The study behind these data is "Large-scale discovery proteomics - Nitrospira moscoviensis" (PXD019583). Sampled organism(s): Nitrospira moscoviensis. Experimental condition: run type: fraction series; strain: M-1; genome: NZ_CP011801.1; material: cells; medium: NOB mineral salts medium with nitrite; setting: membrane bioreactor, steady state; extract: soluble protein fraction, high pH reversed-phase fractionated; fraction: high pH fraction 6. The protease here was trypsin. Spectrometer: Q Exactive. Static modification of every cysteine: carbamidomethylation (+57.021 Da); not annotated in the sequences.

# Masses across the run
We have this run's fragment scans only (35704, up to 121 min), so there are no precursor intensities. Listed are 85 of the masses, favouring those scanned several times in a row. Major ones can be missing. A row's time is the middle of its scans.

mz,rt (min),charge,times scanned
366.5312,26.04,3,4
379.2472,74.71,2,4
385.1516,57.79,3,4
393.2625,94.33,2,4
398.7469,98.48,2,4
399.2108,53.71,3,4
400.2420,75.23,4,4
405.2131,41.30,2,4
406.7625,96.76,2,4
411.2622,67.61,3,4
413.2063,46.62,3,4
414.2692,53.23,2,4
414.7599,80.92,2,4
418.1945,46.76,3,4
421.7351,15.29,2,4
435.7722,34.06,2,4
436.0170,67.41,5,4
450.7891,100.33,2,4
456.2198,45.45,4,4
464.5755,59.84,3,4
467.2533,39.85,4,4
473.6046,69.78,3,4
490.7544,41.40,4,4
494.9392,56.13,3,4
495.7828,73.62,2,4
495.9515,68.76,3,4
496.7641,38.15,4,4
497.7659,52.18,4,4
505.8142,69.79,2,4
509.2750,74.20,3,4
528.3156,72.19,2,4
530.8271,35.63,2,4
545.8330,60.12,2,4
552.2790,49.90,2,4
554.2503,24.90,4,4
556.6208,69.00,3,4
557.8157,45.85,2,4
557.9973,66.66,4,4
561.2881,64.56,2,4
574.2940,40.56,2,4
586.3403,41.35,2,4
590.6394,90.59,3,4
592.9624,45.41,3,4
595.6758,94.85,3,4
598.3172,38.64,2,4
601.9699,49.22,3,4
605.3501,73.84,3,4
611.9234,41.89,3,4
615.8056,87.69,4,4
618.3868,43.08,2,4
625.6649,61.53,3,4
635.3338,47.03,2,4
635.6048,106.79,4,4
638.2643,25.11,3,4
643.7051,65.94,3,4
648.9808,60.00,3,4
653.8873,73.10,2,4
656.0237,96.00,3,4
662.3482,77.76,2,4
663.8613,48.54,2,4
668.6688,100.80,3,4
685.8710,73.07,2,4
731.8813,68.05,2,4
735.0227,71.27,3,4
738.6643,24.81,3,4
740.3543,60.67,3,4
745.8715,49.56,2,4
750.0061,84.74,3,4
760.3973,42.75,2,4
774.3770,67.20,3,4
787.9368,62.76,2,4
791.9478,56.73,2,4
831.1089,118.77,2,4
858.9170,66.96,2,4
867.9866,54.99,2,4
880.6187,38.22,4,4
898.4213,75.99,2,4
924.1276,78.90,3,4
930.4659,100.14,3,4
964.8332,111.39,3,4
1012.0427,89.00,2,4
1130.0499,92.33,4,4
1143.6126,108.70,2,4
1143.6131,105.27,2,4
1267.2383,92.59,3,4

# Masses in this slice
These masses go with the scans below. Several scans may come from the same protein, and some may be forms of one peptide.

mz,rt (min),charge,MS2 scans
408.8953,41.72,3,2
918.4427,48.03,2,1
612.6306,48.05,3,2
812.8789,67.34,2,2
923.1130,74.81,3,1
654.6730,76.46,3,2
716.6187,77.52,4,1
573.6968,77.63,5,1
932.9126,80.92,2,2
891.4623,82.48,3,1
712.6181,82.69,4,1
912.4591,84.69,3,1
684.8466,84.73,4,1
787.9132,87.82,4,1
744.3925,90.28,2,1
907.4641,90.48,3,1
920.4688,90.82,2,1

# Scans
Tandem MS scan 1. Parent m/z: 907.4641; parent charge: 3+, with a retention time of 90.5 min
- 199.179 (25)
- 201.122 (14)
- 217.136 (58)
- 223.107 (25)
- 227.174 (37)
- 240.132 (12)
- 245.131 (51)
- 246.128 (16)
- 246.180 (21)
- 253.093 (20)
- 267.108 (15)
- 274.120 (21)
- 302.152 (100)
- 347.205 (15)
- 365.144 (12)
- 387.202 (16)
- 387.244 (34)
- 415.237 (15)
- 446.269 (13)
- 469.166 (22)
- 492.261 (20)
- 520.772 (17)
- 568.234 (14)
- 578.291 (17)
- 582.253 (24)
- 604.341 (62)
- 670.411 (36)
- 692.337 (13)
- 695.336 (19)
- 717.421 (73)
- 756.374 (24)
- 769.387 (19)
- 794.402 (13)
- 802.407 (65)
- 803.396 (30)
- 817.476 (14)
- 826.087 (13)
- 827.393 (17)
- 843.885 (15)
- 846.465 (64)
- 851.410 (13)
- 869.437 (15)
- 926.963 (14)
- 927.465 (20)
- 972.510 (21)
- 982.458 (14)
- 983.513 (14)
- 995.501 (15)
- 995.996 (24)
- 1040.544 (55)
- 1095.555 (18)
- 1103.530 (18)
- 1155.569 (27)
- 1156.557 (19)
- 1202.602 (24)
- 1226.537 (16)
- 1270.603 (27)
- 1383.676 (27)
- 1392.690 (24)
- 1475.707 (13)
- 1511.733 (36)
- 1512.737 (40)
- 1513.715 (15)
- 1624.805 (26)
Putative peptide: LMGIVSEHDLLGALDDGHELGTVTAR with an M+1 precursor (99%)
Source protein: CBS domain-containing protein (NITMOv2_3859, A0A0K2GH30)
Peak assignments: 199.179 [int(LL-CO)], 201.122 [int(TV)], 217.136 [a(2)], 227.174 [int(LL)], 245.131 [b(2)], 253.093 [int(HD)], 267.108 [int(EH)], 302.152 [b(3)], 347.205 [y(3)], 415.237 [b(4)], 446.269 [y(4)], 469.166 [int(SEHD)], 492.261 [y(9)^2+], 520.772 [y(10)^2+], 578.291 [y(11)^2+], 604.341 [y(6)], 692.337 [y(13)^2+], 717.421 [y(7)], 756.374 [y(15)^2+], 846.465 [y(8)], 926.963 [y(18)^2+], 927.465 [y(18)^2+ isotope], 982.458 [b(9)], 983.513 [y(9)], 995.501 [y(19)^2+], 995.996 [y(19)^2+ isotope], 1040.544 [y(10)], 1095.555 [b(10)], 1103.530 [y(21)^2+], 1155.569 [y(11)], 1270.603 [y(12)], 1383.676 [y(13)], 1511.733 [y(15)], 1512.737 [y(15) isotope], 1624.805 [y(16)]

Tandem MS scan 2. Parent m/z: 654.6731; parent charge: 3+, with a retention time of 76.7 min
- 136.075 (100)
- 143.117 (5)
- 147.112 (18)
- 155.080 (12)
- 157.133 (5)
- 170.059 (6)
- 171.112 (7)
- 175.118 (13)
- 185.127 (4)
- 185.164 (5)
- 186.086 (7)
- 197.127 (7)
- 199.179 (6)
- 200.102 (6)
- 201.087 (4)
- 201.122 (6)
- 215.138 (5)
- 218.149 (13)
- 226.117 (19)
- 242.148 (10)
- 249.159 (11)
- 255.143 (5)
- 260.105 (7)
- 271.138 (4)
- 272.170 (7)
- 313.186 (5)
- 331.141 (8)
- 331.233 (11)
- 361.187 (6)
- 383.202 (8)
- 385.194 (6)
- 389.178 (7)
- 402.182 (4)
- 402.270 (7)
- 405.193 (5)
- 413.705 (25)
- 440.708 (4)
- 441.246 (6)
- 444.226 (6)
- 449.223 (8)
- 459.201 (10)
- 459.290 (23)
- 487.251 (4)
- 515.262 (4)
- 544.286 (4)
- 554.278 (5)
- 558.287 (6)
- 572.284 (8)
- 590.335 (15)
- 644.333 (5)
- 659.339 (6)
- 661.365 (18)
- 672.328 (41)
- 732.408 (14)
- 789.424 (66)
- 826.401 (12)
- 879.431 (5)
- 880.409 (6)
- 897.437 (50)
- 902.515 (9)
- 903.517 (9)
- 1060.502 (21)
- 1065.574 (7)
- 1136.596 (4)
Putative peptide: KAESAANPGAYLGAAMGALAK (99%)
Source protein: Glucose-6-phosphate isomerase (NITMOv2_0275, A0A0K2G769)
Peak assignments: 136.075 [immonium Y], 143.117 [int(LG-CO)], 147.112 [y(1)], 155.080 [int(PG)], 157.133 [int(AL-CO)], 171.112 [int(LG)], 185.127 [int(AL)], 186.086 [int(AN)], 200.102 [int(GAA)], 201.087 [int(AE)], 201.122 [y(2)-NH3], 218.149 [y(2)], 226.117 [int(PGA)], 242.148 [int(LGA)], 260.105 [int(AMG)], 271.138 [b(6)-NH3^2+], 313.186 [int(LGAA)], 331.141 [int(GAAM)], 331.233 [y(3)], 385.194 [b(8)^2+], 389.178 [int(PGAY)], 402.270 [y(4)], 405.193 [b(9)-NH3^2+], 413.705 [b(9)^2+], 440.708 [b(10)-NH3^2+], 449.223 [b(10)^2+], 459.290 [y(5)], 487.251 [b(5)], 558.287 [b(6)], 590.335 [y(6)], 644.333 [y(7)-NH3], 661.365 [y(7)], 672.328 [b(7)], 732.408 [y(8)], 789.424 [y(9)], 826.401 [b(9)], 879.431 [b(10)-H2O], 880.409 [b(10)-NH3], 897.437 [b(10)], 902.515 [y(10)], 903.517 [y(10) isotope], 1060.502 [b(11)], 1065.574 [y(11)], 1136.596 [y(12)]

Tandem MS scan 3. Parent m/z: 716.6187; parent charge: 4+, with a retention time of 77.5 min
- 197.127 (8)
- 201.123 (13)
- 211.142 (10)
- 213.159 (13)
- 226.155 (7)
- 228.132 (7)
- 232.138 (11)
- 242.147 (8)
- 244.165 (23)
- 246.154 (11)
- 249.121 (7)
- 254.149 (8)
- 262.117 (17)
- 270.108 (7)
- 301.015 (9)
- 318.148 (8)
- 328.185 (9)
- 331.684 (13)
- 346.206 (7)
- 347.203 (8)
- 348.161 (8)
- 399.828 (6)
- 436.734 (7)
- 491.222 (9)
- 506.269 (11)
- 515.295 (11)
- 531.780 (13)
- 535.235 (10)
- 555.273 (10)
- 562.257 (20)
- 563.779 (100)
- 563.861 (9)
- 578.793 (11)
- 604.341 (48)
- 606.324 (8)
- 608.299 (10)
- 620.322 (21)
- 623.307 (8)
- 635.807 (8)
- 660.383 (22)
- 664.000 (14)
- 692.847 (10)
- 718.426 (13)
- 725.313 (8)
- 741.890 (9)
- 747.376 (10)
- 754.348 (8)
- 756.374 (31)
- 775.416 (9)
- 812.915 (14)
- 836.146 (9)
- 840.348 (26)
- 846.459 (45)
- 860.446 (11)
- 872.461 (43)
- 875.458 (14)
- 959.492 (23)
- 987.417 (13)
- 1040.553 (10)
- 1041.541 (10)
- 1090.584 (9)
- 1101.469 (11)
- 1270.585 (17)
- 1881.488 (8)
Putative peptide: KLM(+15.99)GIVSEHDLLGALDDGHELGTVTAR (90%)
Source protein: CBS domain-containing protein (NITMOv2_3859, A0A0K2GH30)
Peak assignments: 242.147 [int(LGA)], 246.154 [y(2)], 318.148 [int(LM(+15.99)G)], 347.203 [y(3)], 506.269 [b(9)^2+], 555.273 [b(10)-NH3^2+], 563.779 [b(10)^2+], 604.341 [y(6)], 620.322 [b(11)^2+], 635.807 [y(12)^2+], 664.000 [y(19)^3+], 747.376 [y(15)-H2O^2+], 756.374 [y(15)^2+], 812.915 [y(16)^2+], 846.459 [y(8)], 860.446 [y(17)-H2O^2+], 1040.553 [y(10)], 1270.585 [y(12)]

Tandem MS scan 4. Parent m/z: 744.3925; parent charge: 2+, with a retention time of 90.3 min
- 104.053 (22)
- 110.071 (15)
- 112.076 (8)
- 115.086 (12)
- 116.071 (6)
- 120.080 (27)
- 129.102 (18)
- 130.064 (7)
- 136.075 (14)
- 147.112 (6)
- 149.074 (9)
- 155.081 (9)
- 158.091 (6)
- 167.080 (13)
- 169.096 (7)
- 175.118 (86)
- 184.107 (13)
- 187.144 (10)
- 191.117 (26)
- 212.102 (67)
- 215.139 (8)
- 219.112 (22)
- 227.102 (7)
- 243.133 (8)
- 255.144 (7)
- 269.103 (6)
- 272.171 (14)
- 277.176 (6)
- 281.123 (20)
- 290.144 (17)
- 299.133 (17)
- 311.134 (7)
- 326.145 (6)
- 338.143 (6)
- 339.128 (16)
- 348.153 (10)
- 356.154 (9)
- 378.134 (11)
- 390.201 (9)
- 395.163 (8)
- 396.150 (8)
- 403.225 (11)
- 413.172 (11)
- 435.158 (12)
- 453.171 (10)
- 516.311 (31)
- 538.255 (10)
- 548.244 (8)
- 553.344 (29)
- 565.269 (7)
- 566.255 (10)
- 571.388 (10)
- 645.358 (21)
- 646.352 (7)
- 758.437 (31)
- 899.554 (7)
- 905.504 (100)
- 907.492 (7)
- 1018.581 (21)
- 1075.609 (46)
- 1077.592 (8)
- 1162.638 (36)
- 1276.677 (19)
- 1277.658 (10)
Putative peptide: GGPNSGIFLELIDR (99%)
Source protein: Glucose-6-phosphate isomerase (NITMOv2_0275, A0A0K2G769)
Peak assignments: 120.080 [immonium F], 155.081 [int(GP)], 158.091 [y(1)-NH3], 175.118 [y(1)], 184.107 [a(3)], 212.102 [b(3)], 215.139 [int(LE-CO)], 243.133 [int(LE)], 281.123 [int(PNS-H2O)], 290.144 [y(2)], 299.133 [int(PNS)], 326.145 [b(4)], 356.154 [int(GPNS)], 390.201 [int(FLE)], 395.163 [b(5)-H2O], 396.150 [b(5)-NH3], 403.225 [y(3)], 413.172 [b(5)], 453.171 [b(6)-NH3], 516.311 [y(4)], 565.269 [b(7)-H2O], 566.255 [b(7)-NH3], 645.358 [y(5)], 758.437 [y(6)], 905.504 [y(7)], 1018.581 [y(8)], 1075.609 [y(9)], 1162.638 [y(10)], 1276.677 [y(11)]

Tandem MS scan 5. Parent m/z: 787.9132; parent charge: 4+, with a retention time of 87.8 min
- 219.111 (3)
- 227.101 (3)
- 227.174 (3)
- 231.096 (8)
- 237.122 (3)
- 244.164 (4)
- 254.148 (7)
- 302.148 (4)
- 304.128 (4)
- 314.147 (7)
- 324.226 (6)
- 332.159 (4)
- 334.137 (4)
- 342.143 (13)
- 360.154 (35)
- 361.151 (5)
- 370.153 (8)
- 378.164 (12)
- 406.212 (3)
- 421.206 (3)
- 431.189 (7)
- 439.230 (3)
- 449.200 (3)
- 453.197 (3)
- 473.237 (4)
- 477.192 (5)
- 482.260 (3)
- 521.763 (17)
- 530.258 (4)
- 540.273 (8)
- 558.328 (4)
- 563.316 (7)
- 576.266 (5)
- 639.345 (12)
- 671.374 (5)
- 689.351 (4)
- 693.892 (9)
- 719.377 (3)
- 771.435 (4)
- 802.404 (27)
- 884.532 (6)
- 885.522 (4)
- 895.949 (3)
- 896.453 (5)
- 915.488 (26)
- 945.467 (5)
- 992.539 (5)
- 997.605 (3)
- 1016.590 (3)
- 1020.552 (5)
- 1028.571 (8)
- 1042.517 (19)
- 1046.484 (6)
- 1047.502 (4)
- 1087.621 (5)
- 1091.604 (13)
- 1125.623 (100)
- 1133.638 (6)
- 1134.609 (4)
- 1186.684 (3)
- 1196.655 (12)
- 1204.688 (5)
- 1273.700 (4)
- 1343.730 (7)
Putative peptide: LLAPHGITVNAVSPGFIDSGSAPPEELAGMAK with an M+2 precursor (90%)
Source protein: 3-oxoacyl-(Acyl-carrier-protein) reductase (fabG, A0A0K2GHN6)
Peak assignments: 227.174 [b(2)], 332.159 [y(3)-NH3], 406.212 [y(4)], 473.237 [y(9)^2+], 521.763 [y(10)^2+], 719.377 [y(7)], 884.532 [b(9)-H2O], 945.467 [y(9)], 1016.590 [b(10)], 1042.517 [y(10)], 1087.621 [b(11)], 1186.684 [b(12)]

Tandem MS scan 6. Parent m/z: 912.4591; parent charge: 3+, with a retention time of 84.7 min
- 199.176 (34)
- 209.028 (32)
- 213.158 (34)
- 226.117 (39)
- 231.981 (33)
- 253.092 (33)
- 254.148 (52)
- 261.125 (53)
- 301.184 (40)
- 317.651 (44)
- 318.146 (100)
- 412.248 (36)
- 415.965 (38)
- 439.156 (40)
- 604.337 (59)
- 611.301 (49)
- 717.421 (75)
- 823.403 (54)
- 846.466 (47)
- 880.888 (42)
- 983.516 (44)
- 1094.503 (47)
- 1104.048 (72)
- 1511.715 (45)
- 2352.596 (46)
Putative peptide: LM(+15.99)GIVSEHDLLGALDDGHELGTVTAR (90%)
Source protein: CBS domain-containing protein (NITMOv2_3859, A0A0K2GH30)
Peak assignments: 254.148 [b(3)-CH4SO], 261.125 [b(2)], 318.146 [b(3)], 439.156 [int(DGHE)], 604.337 [y(6)], 717.421 [y(7)], 846.466 [y(8)], 983.516 [y(9)]

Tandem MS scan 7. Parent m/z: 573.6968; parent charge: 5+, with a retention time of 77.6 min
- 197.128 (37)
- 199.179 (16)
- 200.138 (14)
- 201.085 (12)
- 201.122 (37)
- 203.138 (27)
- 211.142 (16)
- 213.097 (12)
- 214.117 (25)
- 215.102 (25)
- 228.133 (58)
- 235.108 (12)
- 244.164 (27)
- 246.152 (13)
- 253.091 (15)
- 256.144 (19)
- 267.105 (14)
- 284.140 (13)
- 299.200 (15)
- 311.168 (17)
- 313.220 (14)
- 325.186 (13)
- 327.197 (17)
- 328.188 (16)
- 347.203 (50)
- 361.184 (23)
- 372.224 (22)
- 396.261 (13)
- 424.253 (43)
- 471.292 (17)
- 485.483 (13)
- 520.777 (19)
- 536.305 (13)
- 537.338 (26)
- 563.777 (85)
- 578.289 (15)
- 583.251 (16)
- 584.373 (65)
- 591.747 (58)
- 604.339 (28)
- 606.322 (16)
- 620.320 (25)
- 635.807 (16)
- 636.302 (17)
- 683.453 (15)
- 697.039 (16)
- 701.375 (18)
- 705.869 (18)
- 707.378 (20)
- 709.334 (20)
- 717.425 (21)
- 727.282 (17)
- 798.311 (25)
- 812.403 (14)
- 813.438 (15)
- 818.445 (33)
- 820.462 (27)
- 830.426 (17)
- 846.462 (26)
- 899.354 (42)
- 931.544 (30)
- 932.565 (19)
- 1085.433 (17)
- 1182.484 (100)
Putative peptide: KLM(+15.99)GIVSEHDLLGALDDGHELGTVTAR with an M+1 precursor (90%)
Source protein: CBS domain-containing protein (NITMOv2_3859, A0A0K2GH30)
Peak assignments: 246.152 [y(2)], 347.203 [y(3)], 520.777 [y(10)^2+], 563.777 [b(10)^2+], 578.289 [y(11)^2+], 604.339 [y(6)], 620.320 [b(11)^2+], 635.807 [y(12)^2+], 717.425 [y(7)], 846.462 [y(8)]

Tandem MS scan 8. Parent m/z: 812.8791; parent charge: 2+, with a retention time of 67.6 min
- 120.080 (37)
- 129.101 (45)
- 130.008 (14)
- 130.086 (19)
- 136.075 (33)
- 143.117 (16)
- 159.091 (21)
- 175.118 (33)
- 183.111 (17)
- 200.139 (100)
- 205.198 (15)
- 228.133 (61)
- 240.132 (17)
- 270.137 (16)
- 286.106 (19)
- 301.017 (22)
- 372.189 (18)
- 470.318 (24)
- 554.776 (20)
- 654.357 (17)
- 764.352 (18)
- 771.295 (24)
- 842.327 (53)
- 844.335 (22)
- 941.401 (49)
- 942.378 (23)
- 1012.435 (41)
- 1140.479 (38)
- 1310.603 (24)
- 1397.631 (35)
Putative peptide: NISGLQAVACECFR (99%)
Source protein: Putative Transcriptional regulator, Crp/Fnr family (NITMOv2_3278, A0A0K2GFE2)
Peak assignments: 120.080 [immonium F], 175.118 [y(1)], 200.139 [a(2)], 228.133 [b(2)], 372.189 [b(4)], 771.295 [y(5)], 842.327 [y(6)], 941.401 [y(7)], 1012.435 [y(8)], 1140.479 [y(9)], 1310.603 [y(11)], 1397.631 [y(12)]

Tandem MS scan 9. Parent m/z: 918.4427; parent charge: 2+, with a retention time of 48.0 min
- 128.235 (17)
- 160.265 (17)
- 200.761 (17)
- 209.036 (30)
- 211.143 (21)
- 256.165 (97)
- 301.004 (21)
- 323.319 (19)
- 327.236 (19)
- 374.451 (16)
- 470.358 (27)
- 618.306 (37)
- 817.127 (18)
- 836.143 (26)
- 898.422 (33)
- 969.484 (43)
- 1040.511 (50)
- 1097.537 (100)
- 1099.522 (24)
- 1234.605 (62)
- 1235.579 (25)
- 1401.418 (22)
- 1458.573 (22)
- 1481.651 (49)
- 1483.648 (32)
Putative peptide: AALVSCHGAATTFGYGPR (90%)
Source protein: Glucose-6-phosphate isomerase (NITMOv2_0275, A0A0K2G769)
Peak assignments: 256.165 [b(3)], 969.484 [y(9)], 1040.511 [y(10)], 1097.537 [y(11)], 1234.605 [y(12)], 1481.651 [y(14)]

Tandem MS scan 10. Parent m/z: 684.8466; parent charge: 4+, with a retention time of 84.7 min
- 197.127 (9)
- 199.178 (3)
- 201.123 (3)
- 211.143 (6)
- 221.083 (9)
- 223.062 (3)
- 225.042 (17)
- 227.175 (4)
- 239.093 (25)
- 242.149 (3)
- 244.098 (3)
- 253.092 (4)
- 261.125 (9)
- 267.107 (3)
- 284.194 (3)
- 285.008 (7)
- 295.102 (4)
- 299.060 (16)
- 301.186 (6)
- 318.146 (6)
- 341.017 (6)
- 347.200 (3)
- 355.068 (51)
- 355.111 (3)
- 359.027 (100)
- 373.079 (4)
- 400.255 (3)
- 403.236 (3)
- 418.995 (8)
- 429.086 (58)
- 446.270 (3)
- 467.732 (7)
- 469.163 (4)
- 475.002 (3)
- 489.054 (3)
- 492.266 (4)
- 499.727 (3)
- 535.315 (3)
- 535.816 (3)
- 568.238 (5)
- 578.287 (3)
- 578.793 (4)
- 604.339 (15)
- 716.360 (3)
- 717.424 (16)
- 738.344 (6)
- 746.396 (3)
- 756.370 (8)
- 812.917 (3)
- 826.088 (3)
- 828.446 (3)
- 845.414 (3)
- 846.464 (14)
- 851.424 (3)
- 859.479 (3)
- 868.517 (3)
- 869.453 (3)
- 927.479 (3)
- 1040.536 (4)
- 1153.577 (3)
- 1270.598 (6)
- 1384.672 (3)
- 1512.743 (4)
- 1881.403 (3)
Putative peptide: LM(+15.99)GIVSEHDLLGALDDGHELGTVTAR with an M+1 precursor (99%)
Source protein: CBS domain-containing protein (NITMOv2_3859, A0A0K2GH30)
Peak assignments: 197.127 [b(2)-CH4SO], 261.125 [b(2)], 318.146 [b(3)], 347.200 [y(3)], 446.270 [y(4)], 492.266 [y(9)^2+], 499.727 [b(9)^2+], 578.287 [y(11)^2+], 578.793 [y(11)^2+ isotope], 604.339 [y(6)], 717.424 [y(7)], 756.370 [y(15)^2+], 812.917 [y(16)^2+], 828.446 [y(8)-H2O], 846.464 [y(8)], 869.453 [y(17)^2+], 1040.536 [y(10)], 1270.598 [y(12)]

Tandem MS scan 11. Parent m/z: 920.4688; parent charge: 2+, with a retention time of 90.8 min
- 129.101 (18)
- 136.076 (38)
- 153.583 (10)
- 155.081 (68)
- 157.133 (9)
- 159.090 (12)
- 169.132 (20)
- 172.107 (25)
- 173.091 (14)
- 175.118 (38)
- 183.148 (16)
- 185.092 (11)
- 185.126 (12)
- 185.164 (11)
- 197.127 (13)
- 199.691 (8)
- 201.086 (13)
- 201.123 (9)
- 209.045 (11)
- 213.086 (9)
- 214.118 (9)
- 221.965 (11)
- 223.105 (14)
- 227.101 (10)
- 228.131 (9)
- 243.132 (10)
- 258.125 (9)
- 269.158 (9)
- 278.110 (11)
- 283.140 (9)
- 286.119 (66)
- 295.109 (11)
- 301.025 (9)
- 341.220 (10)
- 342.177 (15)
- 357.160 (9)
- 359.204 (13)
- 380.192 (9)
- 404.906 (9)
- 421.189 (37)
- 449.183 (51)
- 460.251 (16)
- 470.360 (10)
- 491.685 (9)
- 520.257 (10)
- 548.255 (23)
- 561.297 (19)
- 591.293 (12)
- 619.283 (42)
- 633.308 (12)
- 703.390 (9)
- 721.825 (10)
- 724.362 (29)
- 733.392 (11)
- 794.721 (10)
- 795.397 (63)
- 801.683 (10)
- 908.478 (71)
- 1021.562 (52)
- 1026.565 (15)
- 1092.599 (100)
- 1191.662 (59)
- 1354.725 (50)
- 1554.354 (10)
Putative peptide: AEPGMYVAILAYTTPSR (99%)
Source protein: Glucose-6-phosphate isomerase (NITMOv2_0275, A0A0K2G769)
Peak assignments: 136.076 [immonium Y], 155.081 [int(PG)], 157.133 [int(AI-CO)], 173.091 [a(2)], 175.118 [y(1)], 185.092 [int(PS)], 185.126 [int(AI)], 201.086 [b(2)], 227.101 [int(EP)], 286.119 [int(PGM)], 295.109 [int(MY)], 342.177 [y(3)-NH3], 359.204 [y(3)], 449.183 [int(PGMY)], 460.251 [y(4)], 548.255 [int(PGMYV)], 561.297 [y(5)], 724.362 [y(6)], 795.397 [y(7)], 908.478 [y(8)], 1021.562 [y(9)], 1092.599 [y(10)], 1191.662 [y(11)], 1354.725 [y(12)]

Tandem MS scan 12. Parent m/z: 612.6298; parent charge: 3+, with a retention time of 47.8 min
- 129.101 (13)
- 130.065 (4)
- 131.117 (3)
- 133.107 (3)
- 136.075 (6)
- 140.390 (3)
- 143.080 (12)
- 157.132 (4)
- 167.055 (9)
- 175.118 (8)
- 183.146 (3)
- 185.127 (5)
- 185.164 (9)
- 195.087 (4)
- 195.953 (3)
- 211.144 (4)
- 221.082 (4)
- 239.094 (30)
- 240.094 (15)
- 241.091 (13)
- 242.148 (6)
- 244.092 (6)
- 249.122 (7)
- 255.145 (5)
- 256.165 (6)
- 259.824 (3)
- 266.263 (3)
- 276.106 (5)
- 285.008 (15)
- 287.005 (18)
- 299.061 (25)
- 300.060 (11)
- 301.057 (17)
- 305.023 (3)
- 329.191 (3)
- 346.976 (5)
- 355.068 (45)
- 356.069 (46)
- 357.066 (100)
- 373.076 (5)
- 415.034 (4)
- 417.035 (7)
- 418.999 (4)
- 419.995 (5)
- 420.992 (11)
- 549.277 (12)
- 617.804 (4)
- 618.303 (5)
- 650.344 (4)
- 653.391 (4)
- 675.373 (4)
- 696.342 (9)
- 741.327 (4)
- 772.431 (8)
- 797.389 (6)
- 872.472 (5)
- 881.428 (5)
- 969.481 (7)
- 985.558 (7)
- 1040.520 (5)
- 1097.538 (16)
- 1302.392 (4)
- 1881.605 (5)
The same neutral mass as scan 9, in a different charge state and at about the same time. The peaks in common include scan 9's b(3), y(9), y(10) and y(11).
Putative peptide: AALVSCHGAATTFGYGPR (99%)
Source protein: Glucose-6-phosphate isomerase (NITMOv2_0275, A0A0K2G769)
Peak assignments: 136.075 [immonium Y], 143.080 [b(2)], 175.118 [y(1)], 255.145 [y(2)-NH3], 256.165 [b(3)], 329.191 [y(3)], 549.277 [y(5)], 617.804 [y(12)^2+], 618.303 [y(12)^2+ isotope], 696.342 [y(6)], 741.327 [y(14)^2+], 797.389 [y(7)], 881.428 [y(8)-NH3], 969.481 [y(9)], 1040.520 [y(10)], 1097.538 [y(11)]

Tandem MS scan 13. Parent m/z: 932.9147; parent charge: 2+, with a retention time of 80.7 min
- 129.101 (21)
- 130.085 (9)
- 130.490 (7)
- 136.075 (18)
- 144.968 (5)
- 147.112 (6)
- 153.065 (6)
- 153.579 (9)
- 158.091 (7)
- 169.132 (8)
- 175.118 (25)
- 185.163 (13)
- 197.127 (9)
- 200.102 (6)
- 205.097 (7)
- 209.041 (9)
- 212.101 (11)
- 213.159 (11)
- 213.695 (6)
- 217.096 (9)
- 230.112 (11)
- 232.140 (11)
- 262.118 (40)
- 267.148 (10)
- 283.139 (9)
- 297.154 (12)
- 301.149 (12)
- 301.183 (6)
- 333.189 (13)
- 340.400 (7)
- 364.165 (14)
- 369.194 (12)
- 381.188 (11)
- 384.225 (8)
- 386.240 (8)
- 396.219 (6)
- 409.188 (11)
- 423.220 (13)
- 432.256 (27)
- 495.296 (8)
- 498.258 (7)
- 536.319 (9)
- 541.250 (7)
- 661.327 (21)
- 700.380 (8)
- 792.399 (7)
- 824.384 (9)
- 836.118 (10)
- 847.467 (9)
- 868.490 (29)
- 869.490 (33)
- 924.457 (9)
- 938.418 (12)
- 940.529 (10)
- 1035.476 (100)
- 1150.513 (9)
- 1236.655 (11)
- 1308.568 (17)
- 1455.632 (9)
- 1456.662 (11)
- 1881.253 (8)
Putative peptide: GGFFFGTDPNYGGDVTGR with an M+1 precursor (99%)
Source protein: Exported protein (NITMOv2_4522, A0A0K2GIX9)
Peak assignments: 136.075 [immonium Y], 158.091 [y(1)-NH3], 175.118 [y(1)], 205.097 [int(GF)], 212.101 [int(PN)], 232.140 [y(2)], 262.118 [b(3)], 333.189 [y(3)], 381.188 [a(4)], 409.188 [b(4)], 432.256 [y(4)], 661.327 [y(7)], 824.384 [y(8)], 938.418 [y(9)], 1035.476 [y(10)], 1150.513 [y(11)], 1308.568 [y(13)], 1455.632 [y(14)]

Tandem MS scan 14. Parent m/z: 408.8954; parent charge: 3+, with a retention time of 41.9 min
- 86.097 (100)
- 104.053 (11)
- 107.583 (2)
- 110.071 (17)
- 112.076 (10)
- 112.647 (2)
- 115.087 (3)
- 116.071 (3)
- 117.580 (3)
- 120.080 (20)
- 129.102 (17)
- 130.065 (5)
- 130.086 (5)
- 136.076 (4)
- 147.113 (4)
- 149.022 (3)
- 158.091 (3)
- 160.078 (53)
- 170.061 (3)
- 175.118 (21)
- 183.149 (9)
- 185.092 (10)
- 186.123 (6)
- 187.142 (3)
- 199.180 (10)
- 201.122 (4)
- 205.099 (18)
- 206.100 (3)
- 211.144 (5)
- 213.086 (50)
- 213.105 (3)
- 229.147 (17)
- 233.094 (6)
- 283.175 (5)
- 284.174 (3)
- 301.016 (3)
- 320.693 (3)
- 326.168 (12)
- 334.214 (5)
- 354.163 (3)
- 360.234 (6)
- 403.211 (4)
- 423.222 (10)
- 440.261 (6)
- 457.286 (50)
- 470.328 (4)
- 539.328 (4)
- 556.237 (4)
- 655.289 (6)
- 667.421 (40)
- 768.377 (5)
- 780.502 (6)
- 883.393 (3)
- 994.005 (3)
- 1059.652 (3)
Putative peptide: MTPDLPIPGKR (99%)
Source protein: Glucose-6-phosphate isomerase (NITMOv2_0275, A0A0K2G769)
Peak assignments: 86.097 [immonium L/I], 104.053 [immonium M], 158.091 [y(1)-NH3], 175.118 [y(1)], 183.149 [int(LP-CO)], 185.092 [int(PD-CO)], 186.123 [int(GK)], 205.099 [a(2)], 211.144 [int(LP)], 213.086 [int(PD)], 229.147 [y(4)^2+], 233.094 [b(2)], 283.175 [int(PGK)], 326.168 [int(PDL)], 334.214 [y(6)^2+], 360.234 [y(3)], 423.222 [int(PDLP)], 440.261 [y(4)-NH3], 457.286 [y(4)], 667.421 [y(6)], 780.502 [y(7)]

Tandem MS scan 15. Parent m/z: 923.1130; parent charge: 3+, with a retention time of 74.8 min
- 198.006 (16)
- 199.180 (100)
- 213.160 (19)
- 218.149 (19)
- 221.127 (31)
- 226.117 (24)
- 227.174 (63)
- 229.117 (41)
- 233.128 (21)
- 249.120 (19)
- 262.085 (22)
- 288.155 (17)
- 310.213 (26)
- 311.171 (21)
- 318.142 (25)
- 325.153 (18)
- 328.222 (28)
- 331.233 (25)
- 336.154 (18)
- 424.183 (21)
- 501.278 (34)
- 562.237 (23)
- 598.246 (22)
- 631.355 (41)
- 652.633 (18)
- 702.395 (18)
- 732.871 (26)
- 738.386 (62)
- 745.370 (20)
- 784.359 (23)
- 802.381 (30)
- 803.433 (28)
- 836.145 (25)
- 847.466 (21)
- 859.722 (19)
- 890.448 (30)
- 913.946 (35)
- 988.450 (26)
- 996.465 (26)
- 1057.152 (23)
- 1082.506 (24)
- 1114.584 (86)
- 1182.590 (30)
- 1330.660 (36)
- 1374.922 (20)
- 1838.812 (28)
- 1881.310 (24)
Putative peptide: IITFSMANADQM(+15.99)VSQPDVTAHYIAK (45%) / IITFSM(+15.99)ANADQMVSQPDVTAHYIAK (40%)
Positional isomers that this scan does not fully resolve.
Source protein: 3-oxoacyl-(Acyl-carrier-protein) reductase (fabG, A0A0K2GHN6)
Peak assignments for the leading candidate: 199.180 [a(2)], 218.149 [y(2)], 227.174 [b(2)], 310.213 [b(3)-H2O], 318.142 [int(TFS-H2O)], 328.222 [b(3)], 331.233 [y(3)], 336.154 [int(TFS)], 631.355 [y(5)], 702.395 [y(6)], 803.433 [y(7)], 1114.584 [y(10)]

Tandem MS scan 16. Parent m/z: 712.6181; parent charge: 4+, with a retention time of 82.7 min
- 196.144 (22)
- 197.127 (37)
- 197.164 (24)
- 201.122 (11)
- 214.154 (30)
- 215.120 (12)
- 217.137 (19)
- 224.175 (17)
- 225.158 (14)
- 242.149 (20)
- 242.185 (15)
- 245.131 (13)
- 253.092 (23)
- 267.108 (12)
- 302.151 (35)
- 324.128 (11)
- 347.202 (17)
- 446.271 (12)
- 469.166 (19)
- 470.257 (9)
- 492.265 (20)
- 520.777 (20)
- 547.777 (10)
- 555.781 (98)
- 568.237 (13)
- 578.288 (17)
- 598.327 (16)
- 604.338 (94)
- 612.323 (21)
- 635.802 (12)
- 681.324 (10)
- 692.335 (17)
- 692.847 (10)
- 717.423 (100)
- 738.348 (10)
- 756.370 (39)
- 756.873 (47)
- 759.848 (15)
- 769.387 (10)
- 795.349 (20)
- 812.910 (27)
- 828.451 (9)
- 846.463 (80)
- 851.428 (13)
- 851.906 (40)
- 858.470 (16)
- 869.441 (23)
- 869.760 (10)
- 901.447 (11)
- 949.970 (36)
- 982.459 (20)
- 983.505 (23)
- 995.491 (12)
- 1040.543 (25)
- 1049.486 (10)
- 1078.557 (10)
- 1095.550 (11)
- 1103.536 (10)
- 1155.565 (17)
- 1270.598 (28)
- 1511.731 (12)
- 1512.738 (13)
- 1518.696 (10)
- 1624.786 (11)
Compared with scan 3, this peptide measures about 16.00 Da lighter. Recurring here: scan 3's y(3), y(6), y(8), y(10), y(12), y(12)^2+, y(15)^2+ and y(16)^2+. Shifted by that mass, divided by the ion's charge: scan 3's b(10)^2+ to 555.781, b(11)^2+ to 612.323.
Putative peptide: KLMGIVSEHDLLGALDDGHELGTVTAR (99%)
Source protein: CBS domain-containing protein (NITMOv2_3859, A0A0K2GH30)
Peak assignments: 201.122 [int(TV)], 217.137 [int(LM-CO)], 224.175 [b(2)-H2O], 225.158 [b(2)-NH3], 242.149 [int(LGA)], 242.185 [b(2)], 245.131 [int(LM)], 253.092 [int(HD)], 267.108 [int(EH)], 302.151 [int(LMG)], 324.128 [int(GHE)], 347.202 [y(3)], 446.271 [y(4)], 469.166 [int(SEHD)], 492.265 [y(9)^2+], 520.777 [y(10)^2+], 555.781 [b(10)^2+], 578.288 [y(11)^2+], 604.338 [y(6)], 612.323 [b(11)^2+], 635.802 [y(12)^2+], 692.335 [y(13)^2+], 717.423 [y(7)], 756.370 [y(15)^2+], 756.873 [y(15)^2+ isotope], 812.910 [y(16)^2+], 828.451 [y(8)-H2O], 846.463 [y(8)], 858.470 [b(8)], 995.491 [y(19)^2+], 1040.543 [y(10)], 1103.536 [y(21)^2+], 1155.565 [y(11)], 1270.598 [y(12)], 1511.731 [y(15)], 1512.738 [y(15) isotope]

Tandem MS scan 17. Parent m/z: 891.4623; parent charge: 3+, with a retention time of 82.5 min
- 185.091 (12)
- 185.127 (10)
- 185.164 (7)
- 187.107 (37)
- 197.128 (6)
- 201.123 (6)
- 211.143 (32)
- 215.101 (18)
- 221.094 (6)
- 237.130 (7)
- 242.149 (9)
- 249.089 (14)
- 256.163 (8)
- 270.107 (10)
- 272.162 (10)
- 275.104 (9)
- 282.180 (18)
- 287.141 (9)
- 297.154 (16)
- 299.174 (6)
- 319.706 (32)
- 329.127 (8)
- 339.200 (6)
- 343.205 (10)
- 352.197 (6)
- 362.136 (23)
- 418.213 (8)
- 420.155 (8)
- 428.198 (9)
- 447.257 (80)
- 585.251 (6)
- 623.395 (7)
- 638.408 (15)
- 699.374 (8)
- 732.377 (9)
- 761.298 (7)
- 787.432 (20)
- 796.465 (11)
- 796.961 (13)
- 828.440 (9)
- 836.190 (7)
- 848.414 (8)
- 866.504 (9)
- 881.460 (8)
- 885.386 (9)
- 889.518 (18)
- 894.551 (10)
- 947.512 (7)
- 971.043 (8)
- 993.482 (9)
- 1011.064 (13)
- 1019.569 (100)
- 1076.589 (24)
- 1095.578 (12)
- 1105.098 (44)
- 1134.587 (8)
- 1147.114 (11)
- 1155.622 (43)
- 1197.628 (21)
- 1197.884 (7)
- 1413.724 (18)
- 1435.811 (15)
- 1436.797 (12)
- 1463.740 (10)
Putative peptide: DVM(+15.99)TGNPYSVRPETTLGTLVHVLR with an M+1 precursor (90%)
Source protein: CBS domain-containing protein (NITMOv2_3859, A0A0K2GH30)
Peak assignments: 187.107 [a(2)], 215.101 [b(2)], 343.205 [int(SVR)], 362.136 [b(3)], 420.155 [int(M(+15.99)TGN)], 623.395 [y(5)], 796.465 [y(14)^2+], 796.961 [y(14)^2+ isotope], 889.518 [y(16)^2+], 894.551 [y(8)], 971.043 [y(17)^2+], 1011.064 [y(18)-NH3^2+], 1019.569 [y(18)^2+], 1076.589 [y(19)^2+], 1105.098 [y(20)^2+], 1147.114 [y(21)-NH3^2+], 1155.622 [y(21)^2+], 1435.811 [y(13)]

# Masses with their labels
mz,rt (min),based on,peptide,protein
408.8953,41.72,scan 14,MTPDLPIPGKR,Glucose-6-phosphate isomerase (A0A0K2G769)
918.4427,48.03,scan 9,AALVSCHGAATTFGYGPR,Glucose-6-phosphate isomerase (A0A0K2G769)
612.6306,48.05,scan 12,AALVSCHGAATTFGYGPR,Glucose-6-phosphate isomerase (A0A0K2G769)
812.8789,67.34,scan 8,NISGLQAVACECFR,"Putative Transcriptional regulator, Crp/Fnr family (A0A0K2GFE2)"
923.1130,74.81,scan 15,IITFSMANADQM(+15.99)VSQPDVTAHYIAK (site uncertain),fabG
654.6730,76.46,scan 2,KAESAANPGAYLGAAMGALAK,Glucose-6-phosphate isomerase (A0A0K2G769)
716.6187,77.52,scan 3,KLM(+15.99)GIVSEHDLLGALDDGHELGTVTAR,CBS domain-containing protein (A0A0K2GH30)
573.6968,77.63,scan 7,KLM(+15.99)GIVSEHDLLGALDDGHELGTVTAR with an M+1 precursor,CBS domain-containing protein (A0A0K2GH30)
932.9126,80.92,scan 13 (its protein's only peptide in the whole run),GGFFFGTDPNYGGDVTGR with an M+1 precursor,Exported protein (A0A0K2GIX9) (rests on one peptide)
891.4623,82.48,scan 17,DVM(+15.99)TGNPYSVRPETTLGTLVHVLR with an M+1 precursor,CBS domain-containing protein (A0A0K2GH30)
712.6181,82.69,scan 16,KLMGIVSEHDLLGALDDGHELGTVTAR,CBS domain-containing protein (A0A0K2GH30)
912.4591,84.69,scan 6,LM(+15.99)GIVSEHDLLGALDDGHELGTVTAR,CBS domain-containing protein (A0A0K2GH30)
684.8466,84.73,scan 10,LM(+15.99)GIVSEHDLLGALDDGHELGTVTAR with an M+1 precursor,CBS domain-containing protein (A0A0K2GH30)
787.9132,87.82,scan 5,LLAPHGITVNAVSPGFIDSGSAPPEELAGMAK with an M+2 precursor,fabG
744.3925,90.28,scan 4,GGPNSGIFLELIDR,Glucose-6-phosphate isomerase (A0A0K2G769)
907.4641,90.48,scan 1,LMGIVSEHDLLGALDDGHELGTVTAR with an M+1 precursor,CBS domain-containing protein (A0A0K2GH30)
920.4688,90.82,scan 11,AEPGMYVAILAYTTPSR,Glucose-6-phosphate isomerase (A0A0K2G769)

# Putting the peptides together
- Scans 1, 3, 6, 7, 10, 16 and 17: 3 peptides of CBS domain-containing protein (NITMOv2_3859, A0A0K2GH30). These scans cover residues 59-109 of its 147 residues.
- Scans 2, 4, 9, 11, 12 and 14: 5 peptides of Glucose-6-phosphate isomerase (NITMOv2_0275, A0A0K2G769). These scans cover residues 238-258, 419-435, 446-463 and 474-498 of its 564 residues.
- Scans 5 and 15: 2 peptides of 3-oxoacyl-(Acyl-carrier-protein) reductase (fabG, A0A0K2GHN6). These scans cover residues 135-159 and 172-203 of its 244 residues.